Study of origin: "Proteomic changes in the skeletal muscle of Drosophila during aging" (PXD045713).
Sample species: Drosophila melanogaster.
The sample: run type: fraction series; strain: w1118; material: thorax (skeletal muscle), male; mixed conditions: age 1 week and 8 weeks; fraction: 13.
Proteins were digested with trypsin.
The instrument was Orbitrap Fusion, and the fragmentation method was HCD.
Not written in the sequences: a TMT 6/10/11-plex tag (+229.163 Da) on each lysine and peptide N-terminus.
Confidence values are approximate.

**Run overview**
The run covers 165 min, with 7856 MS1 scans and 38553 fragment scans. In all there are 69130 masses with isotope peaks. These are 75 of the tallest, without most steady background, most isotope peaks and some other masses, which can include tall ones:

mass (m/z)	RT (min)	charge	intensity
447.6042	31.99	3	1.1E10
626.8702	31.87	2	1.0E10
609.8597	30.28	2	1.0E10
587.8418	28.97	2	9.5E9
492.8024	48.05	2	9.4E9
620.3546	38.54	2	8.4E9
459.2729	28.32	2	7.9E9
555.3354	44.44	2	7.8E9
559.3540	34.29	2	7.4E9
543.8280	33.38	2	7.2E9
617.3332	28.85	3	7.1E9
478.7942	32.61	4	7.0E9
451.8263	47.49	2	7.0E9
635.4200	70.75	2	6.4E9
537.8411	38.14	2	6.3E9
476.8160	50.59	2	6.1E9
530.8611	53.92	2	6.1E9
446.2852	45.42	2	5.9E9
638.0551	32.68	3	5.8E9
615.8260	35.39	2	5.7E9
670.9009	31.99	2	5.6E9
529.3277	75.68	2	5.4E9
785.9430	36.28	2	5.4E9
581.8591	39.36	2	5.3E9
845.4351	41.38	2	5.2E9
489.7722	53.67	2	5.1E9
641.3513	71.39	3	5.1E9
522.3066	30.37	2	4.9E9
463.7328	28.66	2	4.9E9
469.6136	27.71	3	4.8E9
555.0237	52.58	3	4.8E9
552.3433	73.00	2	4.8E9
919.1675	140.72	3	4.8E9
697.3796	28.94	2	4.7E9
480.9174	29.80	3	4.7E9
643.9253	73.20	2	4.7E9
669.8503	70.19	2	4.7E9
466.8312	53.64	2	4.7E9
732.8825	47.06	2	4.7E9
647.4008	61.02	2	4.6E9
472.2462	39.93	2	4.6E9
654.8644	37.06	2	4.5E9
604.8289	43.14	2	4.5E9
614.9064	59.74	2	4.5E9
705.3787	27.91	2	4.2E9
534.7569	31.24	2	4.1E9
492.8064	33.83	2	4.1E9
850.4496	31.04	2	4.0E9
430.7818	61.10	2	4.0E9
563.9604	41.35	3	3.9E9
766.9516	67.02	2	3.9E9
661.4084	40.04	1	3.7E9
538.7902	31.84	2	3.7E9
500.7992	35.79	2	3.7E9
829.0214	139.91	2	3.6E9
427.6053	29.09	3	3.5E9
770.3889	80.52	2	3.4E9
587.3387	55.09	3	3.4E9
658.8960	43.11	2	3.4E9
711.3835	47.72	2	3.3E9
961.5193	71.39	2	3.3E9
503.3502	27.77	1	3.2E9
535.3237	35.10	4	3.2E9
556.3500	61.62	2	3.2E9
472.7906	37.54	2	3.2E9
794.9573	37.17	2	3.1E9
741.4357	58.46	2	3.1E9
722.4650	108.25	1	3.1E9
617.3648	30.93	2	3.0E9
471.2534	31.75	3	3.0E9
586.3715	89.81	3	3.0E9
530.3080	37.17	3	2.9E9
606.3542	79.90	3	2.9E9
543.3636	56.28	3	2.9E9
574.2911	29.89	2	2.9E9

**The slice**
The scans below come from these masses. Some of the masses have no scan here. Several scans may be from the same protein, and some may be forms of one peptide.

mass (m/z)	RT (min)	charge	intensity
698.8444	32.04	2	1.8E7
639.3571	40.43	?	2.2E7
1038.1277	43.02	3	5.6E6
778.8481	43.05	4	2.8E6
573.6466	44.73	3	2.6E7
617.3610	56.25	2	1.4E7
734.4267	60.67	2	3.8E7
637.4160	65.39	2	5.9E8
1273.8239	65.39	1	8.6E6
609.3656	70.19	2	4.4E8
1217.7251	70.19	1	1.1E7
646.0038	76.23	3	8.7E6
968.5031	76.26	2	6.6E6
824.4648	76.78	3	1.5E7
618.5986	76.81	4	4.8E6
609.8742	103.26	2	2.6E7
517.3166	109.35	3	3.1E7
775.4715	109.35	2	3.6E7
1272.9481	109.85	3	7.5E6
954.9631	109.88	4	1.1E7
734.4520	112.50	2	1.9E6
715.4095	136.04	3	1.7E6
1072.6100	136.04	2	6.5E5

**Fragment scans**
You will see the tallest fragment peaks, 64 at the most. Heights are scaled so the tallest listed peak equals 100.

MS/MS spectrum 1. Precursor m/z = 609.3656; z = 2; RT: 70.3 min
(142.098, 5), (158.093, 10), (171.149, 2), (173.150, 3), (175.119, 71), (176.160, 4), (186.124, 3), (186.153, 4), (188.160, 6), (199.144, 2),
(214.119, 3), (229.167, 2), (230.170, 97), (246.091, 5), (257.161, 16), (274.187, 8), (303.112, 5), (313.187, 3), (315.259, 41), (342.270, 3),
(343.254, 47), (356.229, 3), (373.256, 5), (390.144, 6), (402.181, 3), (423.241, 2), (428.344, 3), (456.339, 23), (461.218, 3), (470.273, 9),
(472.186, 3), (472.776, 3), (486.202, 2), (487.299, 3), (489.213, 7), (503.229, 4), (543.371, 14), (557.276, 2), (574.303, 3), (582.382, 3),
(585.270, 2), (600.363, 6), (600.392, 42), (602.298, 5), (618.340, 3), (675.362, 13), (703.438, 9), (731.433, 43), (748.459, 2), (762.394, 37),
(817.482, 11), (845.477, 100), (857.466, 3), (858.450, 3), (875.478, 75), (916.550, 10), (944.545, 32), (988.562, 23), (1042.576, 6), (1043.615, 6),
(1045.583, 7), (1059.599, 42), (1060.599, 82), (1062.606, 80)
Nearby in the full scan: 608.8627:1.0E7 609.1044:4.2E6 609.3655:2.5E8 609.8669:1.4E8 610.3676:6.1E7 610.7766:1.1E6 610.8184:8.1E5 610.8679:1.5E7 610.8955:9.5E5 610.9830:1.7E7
Identified fragments: 158.093 y1-NH3 | 171.149 int(VV-CO) | 175.119 y1 | 186.124 int(NV-CO) | 199.144 int(VV) | 214.119 int(NV) | 230.170 tag ion | 246.091 int(MN) | 257.161 y2-NH3 | 274.187 y2 | 303.112 int(GMN) | 313.187 int(NVV) | 315.259 a1 | 343.254 b1 | 356.229 y3-NH3 | 373.256 y3 | 390.144 int(SGMN) | 402.181 int(GMNV) | 428.344 a2 | 456.339 b2 | 470.273 y4-NH3 | 487.299 y4 | 543.371 b3 | 582.382 b4-H2O | 600.363 prec-H2O^2 | 600.392 b4 | 618.340 y5 | 675.362 y6 | 703.438 a5 | 731.433 b5 | 762.394 y7 | 817.482 a6 | 845.477 b6 | 857.466 y8-H2O | 858.450 y8-NH3 | 875.478 y8 | 916.550 a7 | 944.545 b7 | 1043.615 b8
Suggested sequence: ILSGMNVVR
Posterior probability: 99%
Protein: Peptidyl-prolyl cis-trans isomerase (Dmel\CG2852, Q9W227)

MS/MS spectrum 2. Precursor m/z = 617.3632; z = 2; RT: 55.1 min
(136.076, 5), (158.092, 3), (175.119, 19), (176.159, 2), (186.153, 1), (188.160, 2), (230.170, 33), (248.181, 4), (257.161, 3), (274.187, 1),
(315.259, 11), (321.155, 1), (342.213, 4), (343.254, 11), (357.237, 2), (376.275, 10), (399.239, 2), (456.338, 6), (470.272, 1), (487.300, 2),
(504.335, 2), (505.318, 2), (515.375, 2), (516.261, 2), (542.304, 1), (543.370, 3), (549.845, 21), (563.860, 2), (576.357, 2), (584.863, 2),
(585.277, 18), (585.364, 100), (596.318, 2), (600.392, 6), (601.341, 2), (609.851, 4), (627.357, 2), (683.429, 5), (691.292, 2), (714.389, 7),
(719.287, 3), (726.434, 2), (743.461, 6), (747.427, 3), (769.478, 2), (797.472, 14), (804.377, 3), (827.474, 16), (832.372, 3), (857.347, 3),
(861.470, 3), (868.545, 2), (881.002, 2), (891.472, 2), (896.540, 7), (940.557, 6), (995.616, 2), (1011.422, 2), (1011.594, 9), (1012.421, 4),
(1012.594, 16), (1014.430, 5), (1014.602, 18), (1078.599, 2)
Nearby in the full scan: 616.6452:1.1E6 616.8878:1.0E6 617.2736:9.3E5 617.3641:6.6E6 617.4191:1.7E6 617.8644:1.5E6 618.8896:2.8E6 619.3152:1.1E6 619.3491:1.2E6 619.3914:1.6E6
Against scan 1, this peptide measures about 16.00 Da heavier. Shared peaks include scan 1's b1, b2, b3, b4, y1, y2 and y4. Shifted by that mass: scan 1's b5 to 747.427, b6 to 861.470, y8 to 891.472.
Identified fragments: 158.092 y1-NH3 | 175.119 y1 | 230.170 tag ion | 257.161 y2-NH3 | 274.187 y2 | 315.259 a1 | 343.254 b1 | 456.338 b2 | 470.272 y4-NH3 | 487.300 y4 | 515.375 a3 | 543.370 b3 | 585.364 prec-CH4SO^2 | 600.392 b4 | 627.357 y6-CH4SO | 683.429 b5-CH4SO | 714.389 y7-CH4SO | 747.427 b5 | 797.472 b6-CH4SO | 827.474 y8-CH4SO | 861.470 b6 | 891.472 y8 | 896.540 b7-CH4SO
Suggested sequence: ILSGM[Oxidation]NVVR
Posterior probability: 99%
Protein: Peptidyl-prolyl cis-trans isomerase (Dmel\CG2852, Q9W227)

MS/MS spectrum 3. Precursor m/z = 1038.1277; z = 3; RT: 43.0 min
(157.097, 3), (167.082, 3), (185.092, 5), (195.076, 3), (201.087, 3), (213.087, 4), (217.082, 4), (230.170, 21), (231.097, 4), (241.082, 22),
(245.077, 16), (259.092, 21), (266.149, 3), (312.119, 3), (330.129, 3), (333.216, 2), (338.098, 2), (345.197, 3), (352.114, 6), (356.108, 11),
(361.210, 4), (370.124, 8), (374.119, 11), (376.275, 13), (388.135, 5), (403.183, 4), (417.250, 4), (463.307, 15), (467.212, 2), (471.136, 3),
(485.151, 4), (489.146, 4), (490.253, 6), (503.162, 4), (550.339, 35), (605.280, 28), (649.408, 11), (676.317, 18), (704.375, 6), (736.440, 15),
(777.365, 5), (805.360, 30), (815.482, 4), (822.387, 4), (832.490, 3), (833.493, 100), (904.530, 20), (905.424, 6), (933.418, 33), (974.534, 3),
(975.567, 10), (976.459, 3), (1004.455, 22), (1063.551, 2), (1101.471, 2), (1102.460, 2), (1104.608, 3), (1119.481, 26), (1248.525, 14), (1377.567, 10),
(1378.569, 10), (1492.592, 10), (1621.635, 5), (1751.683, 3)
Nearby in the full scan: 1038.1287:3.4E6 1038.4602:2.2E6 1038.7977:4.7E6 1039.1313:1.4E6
Identified fragments: 157.097 int(PS-CO) | 167.082 int(PS-H2O) | 185.092 int(PS) | 201.087 int(AE) | 217.082 int(ED-CO) | 230.170 tag ion | 231.097 int(EE-CO) | 241.082 int(EE-H2O) | 245.077 int(ED) | 259.092 int(EE) | 312.119 int(EEA-H2O) | 330.129 int(EEA) | 333.216 a1 | 356.108 int(DEE-H2O) | 361.210 b1 | 370.124 int(EEE-H2O) | 374.119 int(DEE) | 376.275 y1 | 388.135 int(EEE) | 417.250 y6^2 | 463.307 y2 | 489.146 int(DEED) | 490.253 b2 | 503.162 int(EEDE) | 550.339 y3 | 605.280 b3 | 649.408 y4 | 676.317 b4 | 736.440 y5 | 777.365 a5 | 805.360 b5 | 815.482 y6-H2O | 833.493 y6 | 904.530 y7 | 905.424 a6 | 933.418 b6 | 975.567 y8 | 976.459 a7 | 1004.455 b7 | 1101.471 b8-H2O | 1102.460 b8-NH3 | 1104.608 y9 | 1119.481 b8 | 1248.525 b9 | 1377.567 b10 | 1378.569 b10 M+1 | 1492.592 b11 | 1621.635 b12
Suggested sequence: MEDAEQADEEDEEEEEAAPSVSSK
Posterior probability: 99%
Protein: DNA topoisomerase 2 (Top2, P15348)

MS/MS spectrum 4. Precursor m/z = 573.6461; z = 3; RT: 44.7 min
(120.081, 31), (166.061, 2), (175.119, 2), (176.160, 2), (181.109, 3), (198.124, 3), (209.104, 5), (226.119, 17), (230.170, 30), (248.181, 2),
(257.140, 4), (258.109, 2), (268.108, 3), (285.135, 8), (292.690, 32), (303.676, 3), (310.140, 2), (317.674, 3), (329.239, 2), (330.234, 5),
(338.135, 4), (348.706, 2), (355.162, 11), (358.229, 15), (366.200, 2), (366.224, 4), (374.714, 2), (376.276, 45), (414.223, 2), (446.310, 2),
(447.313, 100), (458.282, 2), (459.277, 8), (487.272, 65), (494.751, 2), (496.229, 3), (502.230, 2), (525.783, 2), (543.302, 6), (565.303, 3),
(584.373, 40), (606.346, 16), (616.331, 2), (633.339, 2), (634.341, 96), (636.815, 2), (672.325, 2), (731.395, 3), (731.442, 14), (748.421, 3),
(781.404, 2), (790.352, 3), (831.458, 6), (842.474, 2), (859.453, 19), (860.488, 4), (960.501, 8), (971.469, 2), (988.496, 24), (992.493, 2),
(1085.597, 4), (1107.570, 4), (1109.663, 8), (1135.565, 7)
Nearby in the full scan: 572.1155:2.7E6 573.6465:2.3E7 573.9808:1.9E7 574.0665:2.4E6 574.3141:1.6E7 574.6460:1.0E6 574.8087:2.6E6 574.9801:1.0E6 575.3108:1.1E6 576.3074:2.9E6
Identified fragments: 120.081 immonium F | 181.109 int(HA-CO) | 198.124 int(PQ-CO) | 209.104 int(HA) | 226.119 int(PQ) | 230.170 tag ion | 257.140 int(FH-CO) | 258.109 int(QE) | 285.135 int(FH) | 292.690 y3^2 | 330.234 a1 | 355.162 int(PQE) | 358.229 b1 | 366.224 y4^2 | 376.276 y1 | 447.313 y2 | 459.277 a2 | 487.272 b2 | 502.230 int(EFPQ) | 543.302 y7^2 | 584.373 y3 | 606.346 a3 | 616.331 b3-H2O | 634.341 b3 | 636.815 b8^2 | 731.395 b4 | 731.442 y4 | 831.458 a5 | 842.474 y5-H2O | 859.453 b5 | 860.488 y5 | 960.501 a6 | 971.469 b6-NH3 | 988.496 b6 | 1085.597 y7 | 1107.570 a7 | 1135.565 b7
Suggested sequence: QEFPQEFHAK
Posterior probability: 99%
Protein: Neither inactivation nor afterpotential protein C (ninaC, P10676)

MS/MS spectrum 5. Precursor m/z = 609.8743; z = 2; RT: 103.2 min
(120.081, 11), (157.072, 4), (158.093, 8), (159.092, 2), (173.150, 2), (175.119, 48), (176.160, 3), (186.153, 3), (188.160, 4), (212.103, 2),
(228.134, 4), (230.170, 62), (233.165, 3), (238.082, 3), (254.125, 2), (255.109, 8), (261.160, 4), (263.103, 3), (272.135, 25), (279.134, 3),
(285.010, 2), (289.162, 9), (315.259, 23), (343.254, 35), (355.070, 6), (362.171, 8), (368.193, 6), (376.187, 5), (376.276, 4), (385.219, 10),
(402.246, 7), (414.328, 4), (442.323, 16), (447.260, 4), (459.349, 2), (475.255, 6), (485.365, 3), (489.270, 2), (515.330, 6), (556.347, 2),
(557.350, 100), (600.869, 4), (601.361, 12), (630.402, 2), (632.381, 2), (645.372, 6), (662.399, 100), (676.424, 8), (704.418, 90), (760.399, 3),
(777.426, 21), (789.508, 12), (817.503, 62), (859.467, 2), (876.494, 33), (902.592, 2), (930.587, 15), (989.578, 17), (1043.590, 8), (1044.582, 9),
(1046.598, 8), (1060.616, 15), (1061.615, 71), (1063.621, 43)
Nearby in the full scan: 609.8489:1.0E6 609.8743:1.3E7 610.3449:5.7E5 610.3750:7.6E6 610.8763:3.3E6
Identified fragments: 120.081 immonium F | 158.093 y1-NH3 | 175.119 y1 | 228.134 int(IN) | 230.170 tag ion | 233.165 int(FI-CO) | 261.160 int(FI) | 263.103 int(DF) | 272.135 y2-NH3 | 289.162 y2 | 315.259 a1 | 343.254 b1 | 362.171 int(VDF) | 376.187 int(DFI) | 385.219 y3-NH3 | 402.246 y3 | 414.328 a2 | 442.323 b2 | 475.255 int(VDFI) | 489.270 int(DFII) | 515.330 y4 | 557.350 b3 | 600.869 prec-H2O^2 | 601.361 prec-NH3^2 | 645.372 y5-NH3 | 662.399 y5 | 676.424 a4 | 704.418 b4 | 760.399 y6-NH3 | 777.426 y6 | 789.508 a5 | 817.503 b5 | 859.467 y7-NH3 | 876.494 y7 | 902.592 a6 | 930.587 b6
Suggested sequence: LVDFIINR
Posterior probability: 99%
Protein: Neither inactivation nor afterpotential protein C (ninaC, P10676)

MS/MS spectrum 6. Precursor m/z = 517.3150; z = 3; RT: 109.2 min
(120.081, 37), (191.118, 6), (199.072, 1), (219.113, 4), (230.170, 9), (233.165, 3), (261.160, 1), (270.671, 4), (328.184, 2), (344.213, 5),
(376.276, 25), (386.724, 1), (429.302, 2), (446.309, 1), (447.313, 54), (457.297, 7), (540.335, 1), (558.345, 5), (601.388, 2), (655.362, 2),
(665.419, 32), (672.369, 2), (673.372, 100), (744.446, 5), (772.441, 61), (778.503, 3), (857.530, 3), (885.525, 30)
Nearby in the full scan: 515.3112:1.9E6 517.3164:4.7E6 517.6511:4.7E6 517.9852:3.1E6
Identified fragments: 120.081 immonium F | 191.118 int(FA-CO) | 219.113 int(FA) | 230.170 tag ion | 233.165 int(LF-CO) | 261.160 int(LF) | 328.184 int(DVL) | 344.213 b1 | 376.276 y1 | 429.302 a2 | 447.313 y2 | 457.297 b2 | 540.335 b3-H2O | 558.345 b3 | 655.362 b4-H2O | 665.419 y4 | 673.372 b4 | 744.446 a5 | 772.441 b5 | 778.503 y5 | 857.530 a6 | 885.525 b6
Suggested sequence: NLTDVLFAAK
Posterior probability: 90%

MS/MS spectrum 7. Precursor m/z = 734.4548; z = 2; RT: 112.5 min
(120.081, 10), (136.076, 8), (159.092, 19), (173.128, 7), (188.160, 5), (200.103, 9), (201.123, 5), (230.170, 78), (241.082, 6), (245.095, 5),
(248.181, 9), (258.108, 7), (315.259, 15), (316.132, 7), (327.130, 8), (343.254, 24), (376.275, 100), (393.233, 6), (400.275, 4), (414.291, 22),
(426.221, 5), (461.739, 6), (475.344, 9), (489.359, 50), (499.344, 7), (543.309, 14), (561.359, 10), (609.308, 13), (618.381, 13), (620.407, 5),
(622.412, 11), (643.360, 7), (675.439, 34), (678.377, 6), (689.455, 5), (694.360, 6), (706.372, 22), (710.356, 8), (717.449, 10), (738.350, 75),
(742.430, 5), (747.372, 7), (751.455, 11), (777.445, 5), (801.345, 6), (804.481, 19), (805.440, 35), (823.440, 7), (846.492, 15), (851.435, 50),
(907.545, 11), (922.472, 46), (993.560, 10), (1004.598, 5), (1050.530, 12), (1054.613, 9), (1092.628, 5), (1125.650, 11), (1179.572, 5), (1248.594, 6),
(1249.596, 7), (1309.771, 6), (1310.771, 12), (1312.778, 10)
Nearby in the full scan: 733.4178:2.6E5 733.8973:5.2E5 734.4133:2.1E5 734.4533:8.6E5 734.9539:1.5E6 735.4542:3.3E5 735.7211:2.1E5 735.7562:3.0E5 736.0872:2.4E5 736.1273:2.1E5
Identified fragments: 120.081 immonium F | 230.170 tag ion | 315.259 a1 | 343.254 b1 | 376.275 y1 | 414.291 b2 | 475.344 y2 | 561.359 b3 | 618.381 b4 | 622.412 y3 | 689.455 a5 | 717.449 b5 | 751.455 y4 | 846.492 b6 | 907.545 y6 | 993.560 b7 | 1054.613 y7 | 1092.628 b8 | 1125.650 y8
Suggested sequence: LAFGVEFVK
Posterior probability: 99%
Protein: RE09982p (CG9503, Q7YU28)

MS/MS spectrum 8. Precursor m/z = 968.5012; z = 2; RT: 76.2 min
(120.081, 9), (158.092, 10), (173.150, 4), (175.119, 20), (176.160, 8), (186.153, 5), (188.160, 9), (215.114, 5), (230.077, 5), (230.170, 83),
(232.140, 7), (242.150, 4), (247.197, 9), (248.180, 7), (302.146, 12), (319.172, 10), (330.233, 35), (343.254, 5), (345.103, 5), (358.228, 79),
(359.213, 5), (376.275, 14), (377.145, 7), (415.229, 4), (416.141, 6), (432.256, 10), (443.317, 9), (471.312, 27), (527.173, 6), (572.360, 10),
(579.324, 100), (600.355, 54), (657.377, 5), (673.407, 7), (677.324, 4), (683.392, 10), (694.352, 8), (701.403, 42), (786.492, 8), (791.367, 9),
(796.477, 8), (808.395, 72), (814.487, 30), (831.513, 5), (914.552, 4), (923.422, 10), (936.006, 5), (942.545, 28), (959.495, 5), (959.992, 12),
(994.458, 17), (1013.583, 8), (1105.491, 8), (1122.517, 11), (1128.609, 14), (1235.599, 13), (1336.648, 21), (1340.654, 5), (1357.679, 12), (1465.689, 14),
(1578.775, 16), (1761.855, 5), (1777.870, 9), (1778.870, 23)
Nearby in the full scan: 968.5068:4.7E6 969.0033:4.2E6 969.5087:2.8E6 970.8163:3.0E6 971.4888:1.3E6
Identified fragments: 120.081 immonium F | 158.092 y1-NH3 | 175.119 y1 | 215.114 y2-NH3 | 230.077 int(DN) | 230.170 tag ion | 232.140 y2 | 242.150 int(LQ) | 302.146 y3-NH3 | 319.172 y3 | 330.233 a1 | 345.103 int(DND) | 358.228 b1 | 377.145 int(NDF) | 415.229 y4-NH3 | 416.141 int(ADND) | 432.256 y4 | 443.317 a2 | 471.312 b2 | 572.360 a3 | 579.324 y5 | 600.355 b3 | 673.407 a4 | 677.324 y6-NH3 | 683.392 b4-H2O | 694.352 y6 | 701.403 b4 | 786.492 a5 | 791.367 y7-NH3 | 796.477 b5-H2O | 808.395 y7 | 814.487 b5 | 914.552 a6 | 923.422 y8 | 942.545 b6 | 959.495 prec-H2O^2 | 959.992 prec-NH3^2 | 994.458 y9 | 1013.583 b7 | 1105.491 y10-NH3 | 1122.517 y10 | 1128.609 b8 | 1235.599 y11 | 1336.648 y12 | 1340.654 b10-NH3 | 1357.679 b10 | 1465.689 y13 | 1578.775 y14
Suggested sequence: QLETLQADNDFLSGR
Posterior probability: 99%
Protein: LD23155p (Rbpn-5, Q9W2M0)

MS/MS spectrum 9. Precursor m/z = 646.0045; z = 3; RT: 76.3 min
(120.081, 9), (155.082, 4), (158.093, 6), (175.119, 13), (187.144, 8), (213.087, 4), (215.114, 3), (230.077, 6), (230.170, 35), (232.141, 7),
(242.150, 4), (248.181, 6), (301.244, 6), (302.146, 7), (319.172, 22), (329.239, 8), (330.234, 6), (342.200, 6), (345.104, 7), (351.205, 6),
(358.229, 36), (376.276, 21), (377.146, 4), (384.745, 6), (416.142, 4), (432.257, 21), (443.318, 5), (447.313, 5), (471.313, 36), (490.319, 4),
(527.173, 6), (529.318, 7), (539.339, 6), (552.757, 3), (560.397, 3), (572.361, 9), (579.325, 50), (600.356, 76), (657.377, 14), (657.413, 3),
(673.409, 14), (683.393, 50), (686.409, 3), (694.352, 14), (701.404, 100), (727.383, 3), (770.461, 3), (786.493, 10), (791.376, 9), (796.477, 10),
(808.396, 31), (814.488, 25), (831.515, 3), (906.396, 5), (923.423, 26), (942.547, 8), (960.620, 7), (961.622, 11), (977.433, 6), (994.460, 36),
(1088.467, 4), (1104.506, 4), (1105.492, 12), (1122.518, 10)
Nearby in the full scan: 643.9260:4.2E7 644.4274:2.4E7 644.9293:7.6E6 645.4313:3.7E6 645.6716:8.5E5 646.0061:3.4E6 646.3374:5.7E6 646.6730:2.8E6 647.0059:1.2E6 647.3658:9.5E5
The same neutral mass as scan 8, in a different charge state and at about the same time. The peaks in common include scan 8's y3, y4, y5, y6, y7, y8, y9 and y10.
Identified fragments: 120.081 immonium F | 158.093 y1-NH3 | 175.119 y1 | 215.114 y2-NH3 | 230.077 int(DN) | 230.170 tag ion | 232.141 y2 | 242.150 int(LQ) | 302.146 y3-NH3 | 319.172 y3 | 330.234 a1 | 345.104 int(DND) | 358.229 b1 | 377.146 int(NDF) | 416.142 int(ADND) | 432.257 y4 | 443.318 a2 | 471.313 b2 | 552.757 y10-H2O^2 | 572.361 a3 | 579.325 y5 | 600.356 b3 | 673.409 a4 | 683.393 b4-H2O | 694.352 y6 | 701.404 b4 | 786.493 a5 | 791.376 y7-NH3 | 796.477 b5-H2O | 808.396 y7 | 814.488 b5 | 906.396 y8-NH3 | 923.423 y8 | 942.547 b6 | 977.433 y9-NH3 | 994.460 y9 | 1104.506 y10-H2O | 1105.492 y10-NH3 | 1122.518 y10
Suggested sequence: QLETLQADNDFLSGR
Posterior probability: 99%
Protein: LD23155p (Rbpn-5, Q9W2M0)

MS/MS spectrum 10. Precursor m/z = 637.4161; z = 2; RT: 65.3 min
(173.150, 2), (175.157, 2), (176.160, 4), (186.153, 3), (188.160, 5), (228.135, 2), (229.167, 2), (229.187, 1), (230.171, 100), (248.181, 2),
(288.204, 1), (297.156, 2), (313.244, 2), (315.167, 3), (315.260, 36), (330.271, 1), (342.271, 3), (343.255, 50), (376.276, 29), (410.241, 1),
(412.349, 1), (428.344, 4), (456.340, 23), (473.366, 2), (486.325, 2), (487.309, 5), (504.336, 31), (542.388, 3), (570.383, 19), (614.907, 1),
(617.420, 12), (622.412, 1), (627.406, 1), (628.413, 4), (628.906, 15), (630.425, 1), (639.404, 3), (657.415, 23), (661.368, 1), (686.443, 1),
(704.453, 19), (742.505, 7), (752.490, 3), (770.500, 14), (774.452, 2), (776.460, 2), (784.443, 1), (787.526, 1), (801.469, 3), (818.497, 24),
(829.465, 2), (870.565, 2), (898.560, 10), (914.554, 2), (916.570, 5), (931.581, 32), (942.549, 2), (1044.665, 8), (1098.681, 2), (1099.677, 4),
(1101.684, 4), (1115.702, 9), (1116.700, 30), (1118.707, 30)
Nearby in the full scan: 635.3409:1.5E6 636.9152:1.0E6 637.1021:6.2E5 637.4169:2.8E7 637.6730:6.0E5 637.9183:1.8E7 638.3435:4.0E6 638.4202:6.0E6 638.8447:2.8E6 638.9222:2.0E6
Identified fragments: 228.135 int(LN) | 230.171 tag ion | 297.156 int(LNS-H2O) | 315.167 int(LNS) | 315.260 a1 | 343.255 b1 | 376.276 y1 | 428.344 a2 | 456.340 b2 | 486.325 y2-H2O | 487.309 y2-NH3 | 504.336 y2 | 542.388 a3 | 570.383 b3 | 617.420 y3 | 628.413 prec-H2O^2 | 628.906 prec-NH3^2 | 639.404 b4-H2O | 657.415 b4 | 686.443 y4-H2O | 704.453 y4 | 742.505 a5 | 752.490 b5-H2O | 770.500 b5 | 801.469 y5-NH3 | 818.497 y5 | 870.565 a6 | 898.560 b6 | 914.554 y6-NH3 | 931.581 y6
Suggested sequence: ILNSIQK
Posterior probability: 85%

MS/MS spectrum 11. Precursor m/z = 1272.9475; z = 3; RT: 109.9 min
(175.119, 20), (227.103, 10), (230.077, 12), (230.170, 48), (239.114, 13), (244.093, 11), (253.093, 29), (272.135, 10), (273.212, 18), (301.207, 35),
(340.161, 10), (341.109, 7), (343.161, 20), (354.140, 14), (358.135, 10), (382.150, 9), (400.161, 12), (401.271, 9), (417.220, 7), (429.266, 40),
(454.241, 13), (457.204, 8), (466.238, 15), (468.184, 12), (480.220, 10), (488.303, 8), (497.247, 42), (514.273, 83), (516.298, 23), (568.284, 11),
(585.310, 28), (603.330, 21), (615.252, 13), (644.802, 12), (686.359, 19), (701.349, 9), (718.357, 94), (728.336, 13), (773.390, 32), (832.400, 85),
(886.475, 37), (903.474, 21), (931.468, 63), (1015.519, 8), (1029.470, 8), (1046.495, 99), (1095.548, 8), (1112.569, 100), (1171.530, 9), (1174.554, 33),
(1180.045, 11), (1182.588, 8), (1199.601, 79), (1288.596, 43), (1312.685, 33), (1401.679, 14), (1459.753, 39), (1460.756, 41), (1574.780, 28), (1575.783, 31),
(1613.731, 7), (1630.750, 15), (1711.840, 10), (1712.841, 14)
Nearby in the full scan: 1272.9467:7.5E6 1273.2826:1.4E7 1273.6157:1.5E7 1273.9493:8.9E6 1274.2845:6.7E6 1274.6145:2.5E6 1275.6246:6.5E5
Identified fragments: 175.119 y1 | 227.103 int(PE) | 230.077 int(DN) | 230.170 tag ion | 239.114 int(TH) | 244.093 int(DQ) | 253.093 int(HD) | 272.135 y2-NH3 | 273.212 a1 | 301.207 b1 | 340.161 int(PGAN) | 343.161 int(VDQ) | 354.140 int(THD) | 358.135 int(DQN) | 400.161 int(HDF) | 401.271 a2 | 417.220 y4 | 429.266 b2 | 457.204 int(NVDQ) | 468.184 int(NTHD) | 488.303 a3 | 497.247 y5-NH3 | 514.273 y5 | 516.298 b3 | 568.284 y6-NH3 | 585.310 y6 | 603.330 b4 | 686.359 y7 | 718.357 b5 | 773.390 y8 | 832.400 b6 | 886.475 y9 | 903.474 a7 | 931.468 b7 | 1015.519 y10 | 1029.470 b8-NH3 | 1046.495 b8 | 1095.548 y11-NH3 | 1112.569 y11 | 1174.554 b9 | 1199.601 y12 | 1288.596 b10 | 1312.685 y13 | 1401.679 b11 | 1459.753 y14 | 1460.756 y14 M+1 | 1574.780 y15 | 1575.783 y15 M+1 | 1613.731 b13-NH3 | 1630.750 b13 | 1711.840 y16 | 1712.841 y16 M+1
Suggested sequence: AQSSDNVDQNINDLFNTHDFLSPELSTAPGANR
Posterior probability: 99%
Protein: GH14572p (Gbp2, Q7K533)

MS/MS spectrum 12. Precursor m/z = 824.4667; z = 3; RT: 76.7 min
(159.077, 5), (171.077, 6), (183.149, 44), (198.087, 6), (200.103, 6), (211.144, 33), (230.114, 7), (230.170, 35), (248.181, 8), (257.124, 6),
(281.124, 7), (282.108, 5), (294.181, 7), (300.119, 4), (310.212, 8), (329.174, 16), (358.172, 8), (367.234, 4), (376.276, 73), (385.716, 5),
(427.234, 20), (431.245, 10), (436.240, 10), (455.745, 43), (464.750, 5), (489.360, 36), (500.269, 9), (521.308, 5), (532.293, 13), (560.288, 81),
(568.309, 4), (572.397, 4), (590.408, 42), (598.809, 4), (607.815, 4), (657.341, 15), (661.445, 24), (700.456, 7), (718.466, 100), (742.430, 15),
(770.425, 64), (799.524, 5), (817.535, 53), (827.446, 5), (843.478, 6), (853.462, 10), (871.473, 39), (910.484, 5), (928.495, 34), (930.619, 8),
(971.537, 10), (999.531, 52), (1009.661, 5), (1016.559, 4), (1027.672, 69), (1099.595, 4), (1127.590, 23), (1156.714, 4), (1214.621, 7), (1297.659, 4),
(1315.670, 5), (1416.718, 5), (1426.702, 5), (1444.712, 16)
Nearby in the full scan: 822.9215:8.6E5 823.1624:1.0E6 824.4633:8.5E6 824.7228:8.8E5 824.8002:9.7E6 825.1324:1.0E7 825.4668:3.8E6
Identified fragments: 159.077 int(TG) | 183.149 int(PL-CO) | 200.103 int(AQ) | 211.144 int(PL) | 230.114 int(TGA) | 230.170 tag ion | 257.124 int(GAQ) | 310.212 int(PIV) | 358.172 int(TGAQ) | 367.234 int(PIVG) | 376.276 y1 | 431.245 b2 | 489.360 y2 | 532.293 a3 | 560.288 b3 | 568.309 int(PLTGAQ) | 572.397 y3-H2O | 590.408 y3 | 657.341 b4 | 661.445 y4 | 700.456 y5-H2O | 718.466 y5 | 742.430 a5 | 770.425 b5 | 799.524 y6-H2O | 817.535 y6 | 843.478 a6 | 853.462 b6-H2O | 871.473 b6 | 910.484 b7-H2O | 928.495 b7 | 930.619 y7 | 971.537 a8 | 999.531 b8 | 1009.661 y8-H2O | 1027.672 y8 | 1099.595 a9 | 1127.590 b9 | 1156.714 y9 | 1214.621 b10 | 1297.659 b11-H2O | 1315.670 b11 | 1416.718 a12 | 1426.702 b12-H2O | 1444.712 b12
Suggested sequence: SNEPLTGAQSTEPIVGATIK
Posterior probability: 99%
Protein: Menage a trois, isoform A (metro, A1Z8G0)

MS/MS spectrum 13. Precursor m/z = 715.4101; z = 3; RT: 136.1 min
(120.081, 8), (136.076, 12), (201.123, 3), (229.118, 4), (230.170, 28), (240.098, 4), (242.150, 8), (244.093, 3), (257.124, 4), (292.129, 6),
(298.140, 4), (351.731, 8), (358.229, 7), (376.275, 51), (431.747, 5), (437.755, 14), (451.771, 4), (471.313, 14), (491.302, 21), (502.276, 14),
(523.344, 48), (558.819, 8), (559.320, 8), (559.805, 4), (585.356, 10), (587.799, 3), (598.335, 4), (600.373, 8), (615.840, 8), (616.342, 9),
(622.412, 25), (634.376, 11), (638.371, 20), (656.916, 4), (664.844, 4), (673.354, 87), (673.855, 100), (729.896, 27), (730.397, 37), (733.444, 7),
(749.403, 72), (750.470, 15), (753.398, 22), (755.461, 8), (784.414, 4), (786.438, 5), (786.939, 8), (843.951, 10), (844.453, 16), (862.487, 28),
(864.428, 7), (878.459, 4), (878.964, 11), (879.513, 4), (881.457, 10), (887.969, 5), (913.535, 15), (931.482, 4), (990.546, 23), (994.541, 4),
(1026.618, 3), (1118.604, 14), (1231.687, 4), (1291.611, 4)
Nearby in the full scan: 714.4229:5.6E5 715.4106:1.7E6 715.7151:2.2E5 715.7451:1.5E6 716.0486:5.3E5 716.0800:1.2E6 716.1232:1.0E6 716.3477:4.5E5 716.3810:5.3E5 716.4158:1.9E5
Identified fragments: 120.081 immonium F | 136.076 immonium Y | 230.170 tag ion | 358.229 b1 | 376.275 y1 | 471.313 b2 | 523.344 y2 | 622.412 y3 | 634.376 b3 | 733.444 y4-NH3 | 749.403 b4 | 750.470 y4 | 862.487 b5 | 913.535 y5 | 990.546 b6 | 1026.618 y6 | 1118.604 b7 | 1231.687 b8
Suggested sequence: QLYDLQQLYQVFK
Posterior probability: 99%
Protein: RH51491p (CG9511, Q6NR65)

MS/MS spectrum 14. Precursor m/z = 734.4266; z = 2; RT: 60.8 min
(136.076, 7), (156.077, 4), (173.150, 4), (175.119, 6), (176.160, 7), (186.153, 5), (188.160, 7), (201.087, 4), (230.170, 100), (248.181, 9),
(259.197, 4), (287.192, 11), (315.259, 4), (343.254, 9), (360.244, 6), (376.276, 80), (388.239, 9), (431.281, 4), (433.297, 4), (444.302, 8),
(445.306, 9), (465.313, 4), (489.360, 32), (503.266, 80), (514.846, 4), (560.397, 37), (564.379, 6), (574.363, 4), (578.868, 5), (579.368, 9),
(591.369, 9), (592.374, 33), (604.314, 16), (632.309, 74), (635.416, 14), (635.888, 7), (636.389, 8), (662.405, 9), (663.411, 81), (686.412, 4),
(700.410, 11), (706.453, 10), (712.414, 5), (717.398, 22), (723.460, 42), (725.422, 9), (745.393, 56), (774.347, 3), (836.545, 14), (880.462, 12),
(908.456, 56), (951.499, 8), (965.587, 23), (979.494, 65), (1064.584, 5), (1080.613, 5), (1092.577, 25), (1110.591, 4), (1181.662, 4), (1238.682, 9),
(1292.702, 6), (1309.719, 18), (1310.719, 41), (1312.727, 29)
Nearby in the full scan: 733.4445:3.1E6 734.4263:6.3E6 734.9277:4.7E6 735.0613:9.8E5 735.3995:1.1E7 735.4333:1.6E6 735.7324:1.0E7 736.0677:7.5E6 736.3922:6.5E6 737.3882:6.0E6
Identified fragments: 136.076 immonium Y | 230.170 tag ion | 259.197 a1 | 287.192 b1 | 360.244 a2 | 376.276 y1 | 388.239 b2 | 489.360 y2 | 503.266 b3 | 560.397 y3 | 604.314 a4 | 632.309 b4 | 717.398 a5 | 723.460 y4 | 725.422 prec-H2O^2 | 745.393 b5 | 836.545 y5 | 880.462 a6 | 908.456 b6 | 951.499 a7 | 965.587 y6 | 979.494 b7 | 1064.584 a8 | 1080.613 y7 | 1092.577 b8 | 1181.662 y8
Suggested sequence: GTDEIYAIK
Posterior probability: 99%
Protein: Protein kinase C (Pkc98E, P13678)

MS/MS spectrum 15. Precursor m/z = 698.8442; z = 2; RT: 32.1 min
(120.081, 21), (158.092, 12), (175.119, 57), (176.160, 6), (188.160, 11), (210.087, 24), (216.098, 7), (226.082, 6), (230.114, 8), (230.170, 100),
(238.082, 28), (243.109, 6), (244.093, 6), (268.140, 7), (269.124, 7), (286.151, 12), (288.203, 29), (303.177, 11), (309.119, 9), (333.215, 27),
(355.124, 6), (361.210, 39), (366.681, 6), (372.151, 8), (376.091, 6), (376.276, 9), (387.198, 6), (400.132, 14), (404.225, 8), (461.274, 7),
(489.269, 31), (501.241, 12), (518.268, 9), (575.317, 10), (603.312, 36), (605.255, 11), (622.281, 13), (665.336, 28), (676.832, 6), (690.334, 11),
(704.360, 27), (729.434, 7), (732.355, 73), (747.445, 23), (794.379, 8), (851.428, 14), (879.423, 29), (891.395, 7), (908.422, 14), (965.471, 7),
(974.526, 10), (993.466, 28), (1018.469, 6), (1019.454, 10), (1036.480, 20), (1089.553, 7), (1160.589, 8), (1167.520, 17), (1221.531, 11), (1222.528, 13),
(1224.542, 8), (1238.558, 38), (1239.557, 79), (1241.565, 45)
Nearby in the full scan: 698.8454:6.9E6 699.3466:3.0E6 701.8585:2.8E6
Identified fragments: 120.081 immonium F | 158.092 y1-NH3 | 175.119 y1 | 216.098 int(NT) | 226.082 int(NE-H2O) | 230.114 int(TQ) | 230.170 tag ion | 243.109 int(QN) | 244.093 int(NE) | 286.151 y2-NH3 | 303.177 y2 | 333.215 a1 | 361.210 b1 | 372.151 int(QNE) | 387.198 y3-NH3 | 404.225 y3 | 461.274 a2 | 489.269 b2 | 501.241 y4-NH3 | 518.268 y4 | 575.317 a3 | 603.312 b3 | 665.336 y5 | 690.334 prec-NH3^2 | 704.360 a4 | 732.355 b4 | 794.379 y6 | 851.428 a5 | 879.423 b5 | 891.395 y7-NH3 | 908.422 y7 | 965.471 a6 | 993.466 b6 | 1018.469 y8-H2O | 1019.454 y8-NH3 | 1036.480 y8
Suggested sequence: MQNEFNTQR
Posterior probability: 99%
Protein: LD23155p (Rbpn-5, Q9W2M0)

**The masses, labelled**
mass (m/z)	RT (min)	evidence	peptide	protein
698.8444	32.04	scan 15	MQNEFNTQR	Rbpn-5
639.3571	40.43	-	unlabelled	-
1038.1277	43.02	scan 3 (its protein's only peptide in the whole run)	MEDAEQADEEDEEEEEAAPSVSSK	Top2 (rests on one peptide)
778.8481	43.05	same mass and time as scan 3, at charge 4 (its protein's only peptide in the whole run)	MEDAEQADEEDEEEEEAAPSVSSK	Top2 (rests on one peptide)
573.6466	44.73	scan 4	QEFPQEFHAK	ninaC
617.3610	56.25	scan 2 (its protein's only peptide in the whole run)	ILSGM[Oxidation]NVVR	Peptidyl-prolyl cis-trans isomerase (Q9W227) (rests on one peptide)
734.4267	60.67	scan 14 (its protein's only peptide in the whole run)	GTDEIYAIK	Pkc98E (rests on one peptide)
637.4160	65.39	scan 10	ILNSIQK	-
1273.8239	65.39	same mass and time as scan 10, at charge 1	ILNSIQK	-
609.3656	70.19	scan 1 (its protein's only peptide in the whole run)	ILSGMNVVR	Peptidyl-prolyl cis-trans isomerase (Q9W227) (rests on one peptide)
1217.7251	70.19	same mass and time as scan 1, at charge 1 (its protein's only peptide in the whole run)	ILSGMNVVR	Peptidyl-prolyl cis-trans isomerase (Q9W227) (rests on one peptide)
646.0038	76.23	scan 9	QLETLQADNDFLSGR	Rbpn-5
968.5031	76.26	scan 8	QLETLQADNDFLSGR	Rbpn-5
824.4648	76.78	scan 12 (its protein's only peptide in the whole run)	SNEPLTGAQSTEPIVGATIK	metro (rests on one peptide)
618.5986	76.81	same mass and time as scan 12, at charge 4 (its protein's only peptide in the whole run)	SNEPLTGAQSTEPIVGATIK	metro (rests on one peptide)
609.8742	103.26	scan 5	LVDFIINR	ninaC
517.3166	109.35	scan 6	NLTDVLFAAK	-
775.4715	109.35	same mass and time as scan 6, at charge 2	NLTDVLFAAK	-
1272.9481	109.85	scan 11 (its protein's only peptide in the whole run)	AQSSDNVDQNINDLFNTHDFLSPELSTAPGANR	Gbp2 (rests on one peptide)
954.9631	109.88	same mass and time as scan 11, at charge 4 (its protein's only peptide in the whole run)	AQSSDNVDQNINDLFNTHDFLSPELSTAPGANR	Gbp2 (rests on one peptide)
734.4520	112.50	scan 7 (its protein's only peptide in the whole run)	LAFGVEFVK	RE09982p (Q7YU28) (rests on one peptide)
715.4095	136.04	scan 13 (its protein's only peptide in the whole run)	QLYDLQQLYQVFK	RH51491p (Q6NR65) (rests on one peptide)
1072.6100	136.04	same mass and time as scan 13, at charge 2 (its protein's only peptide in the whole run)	QLYDLQQLYQVFK	RH51491p (Q6NR65) (rests on one peptide)

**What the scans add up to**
- Scans 4 and 5: 2 peptides of Neither inactivation nor afterpotential protein C (ninaC, P10676). These scans cover residues 379-388 and 678-685 of its 1501 residues.
- Scans 8, 9 and 15: 2 peptides of LD23155p (Rbpn-5, Q9W2M0). These scans cover residues 39-47 and 364-378 of its 647 residues.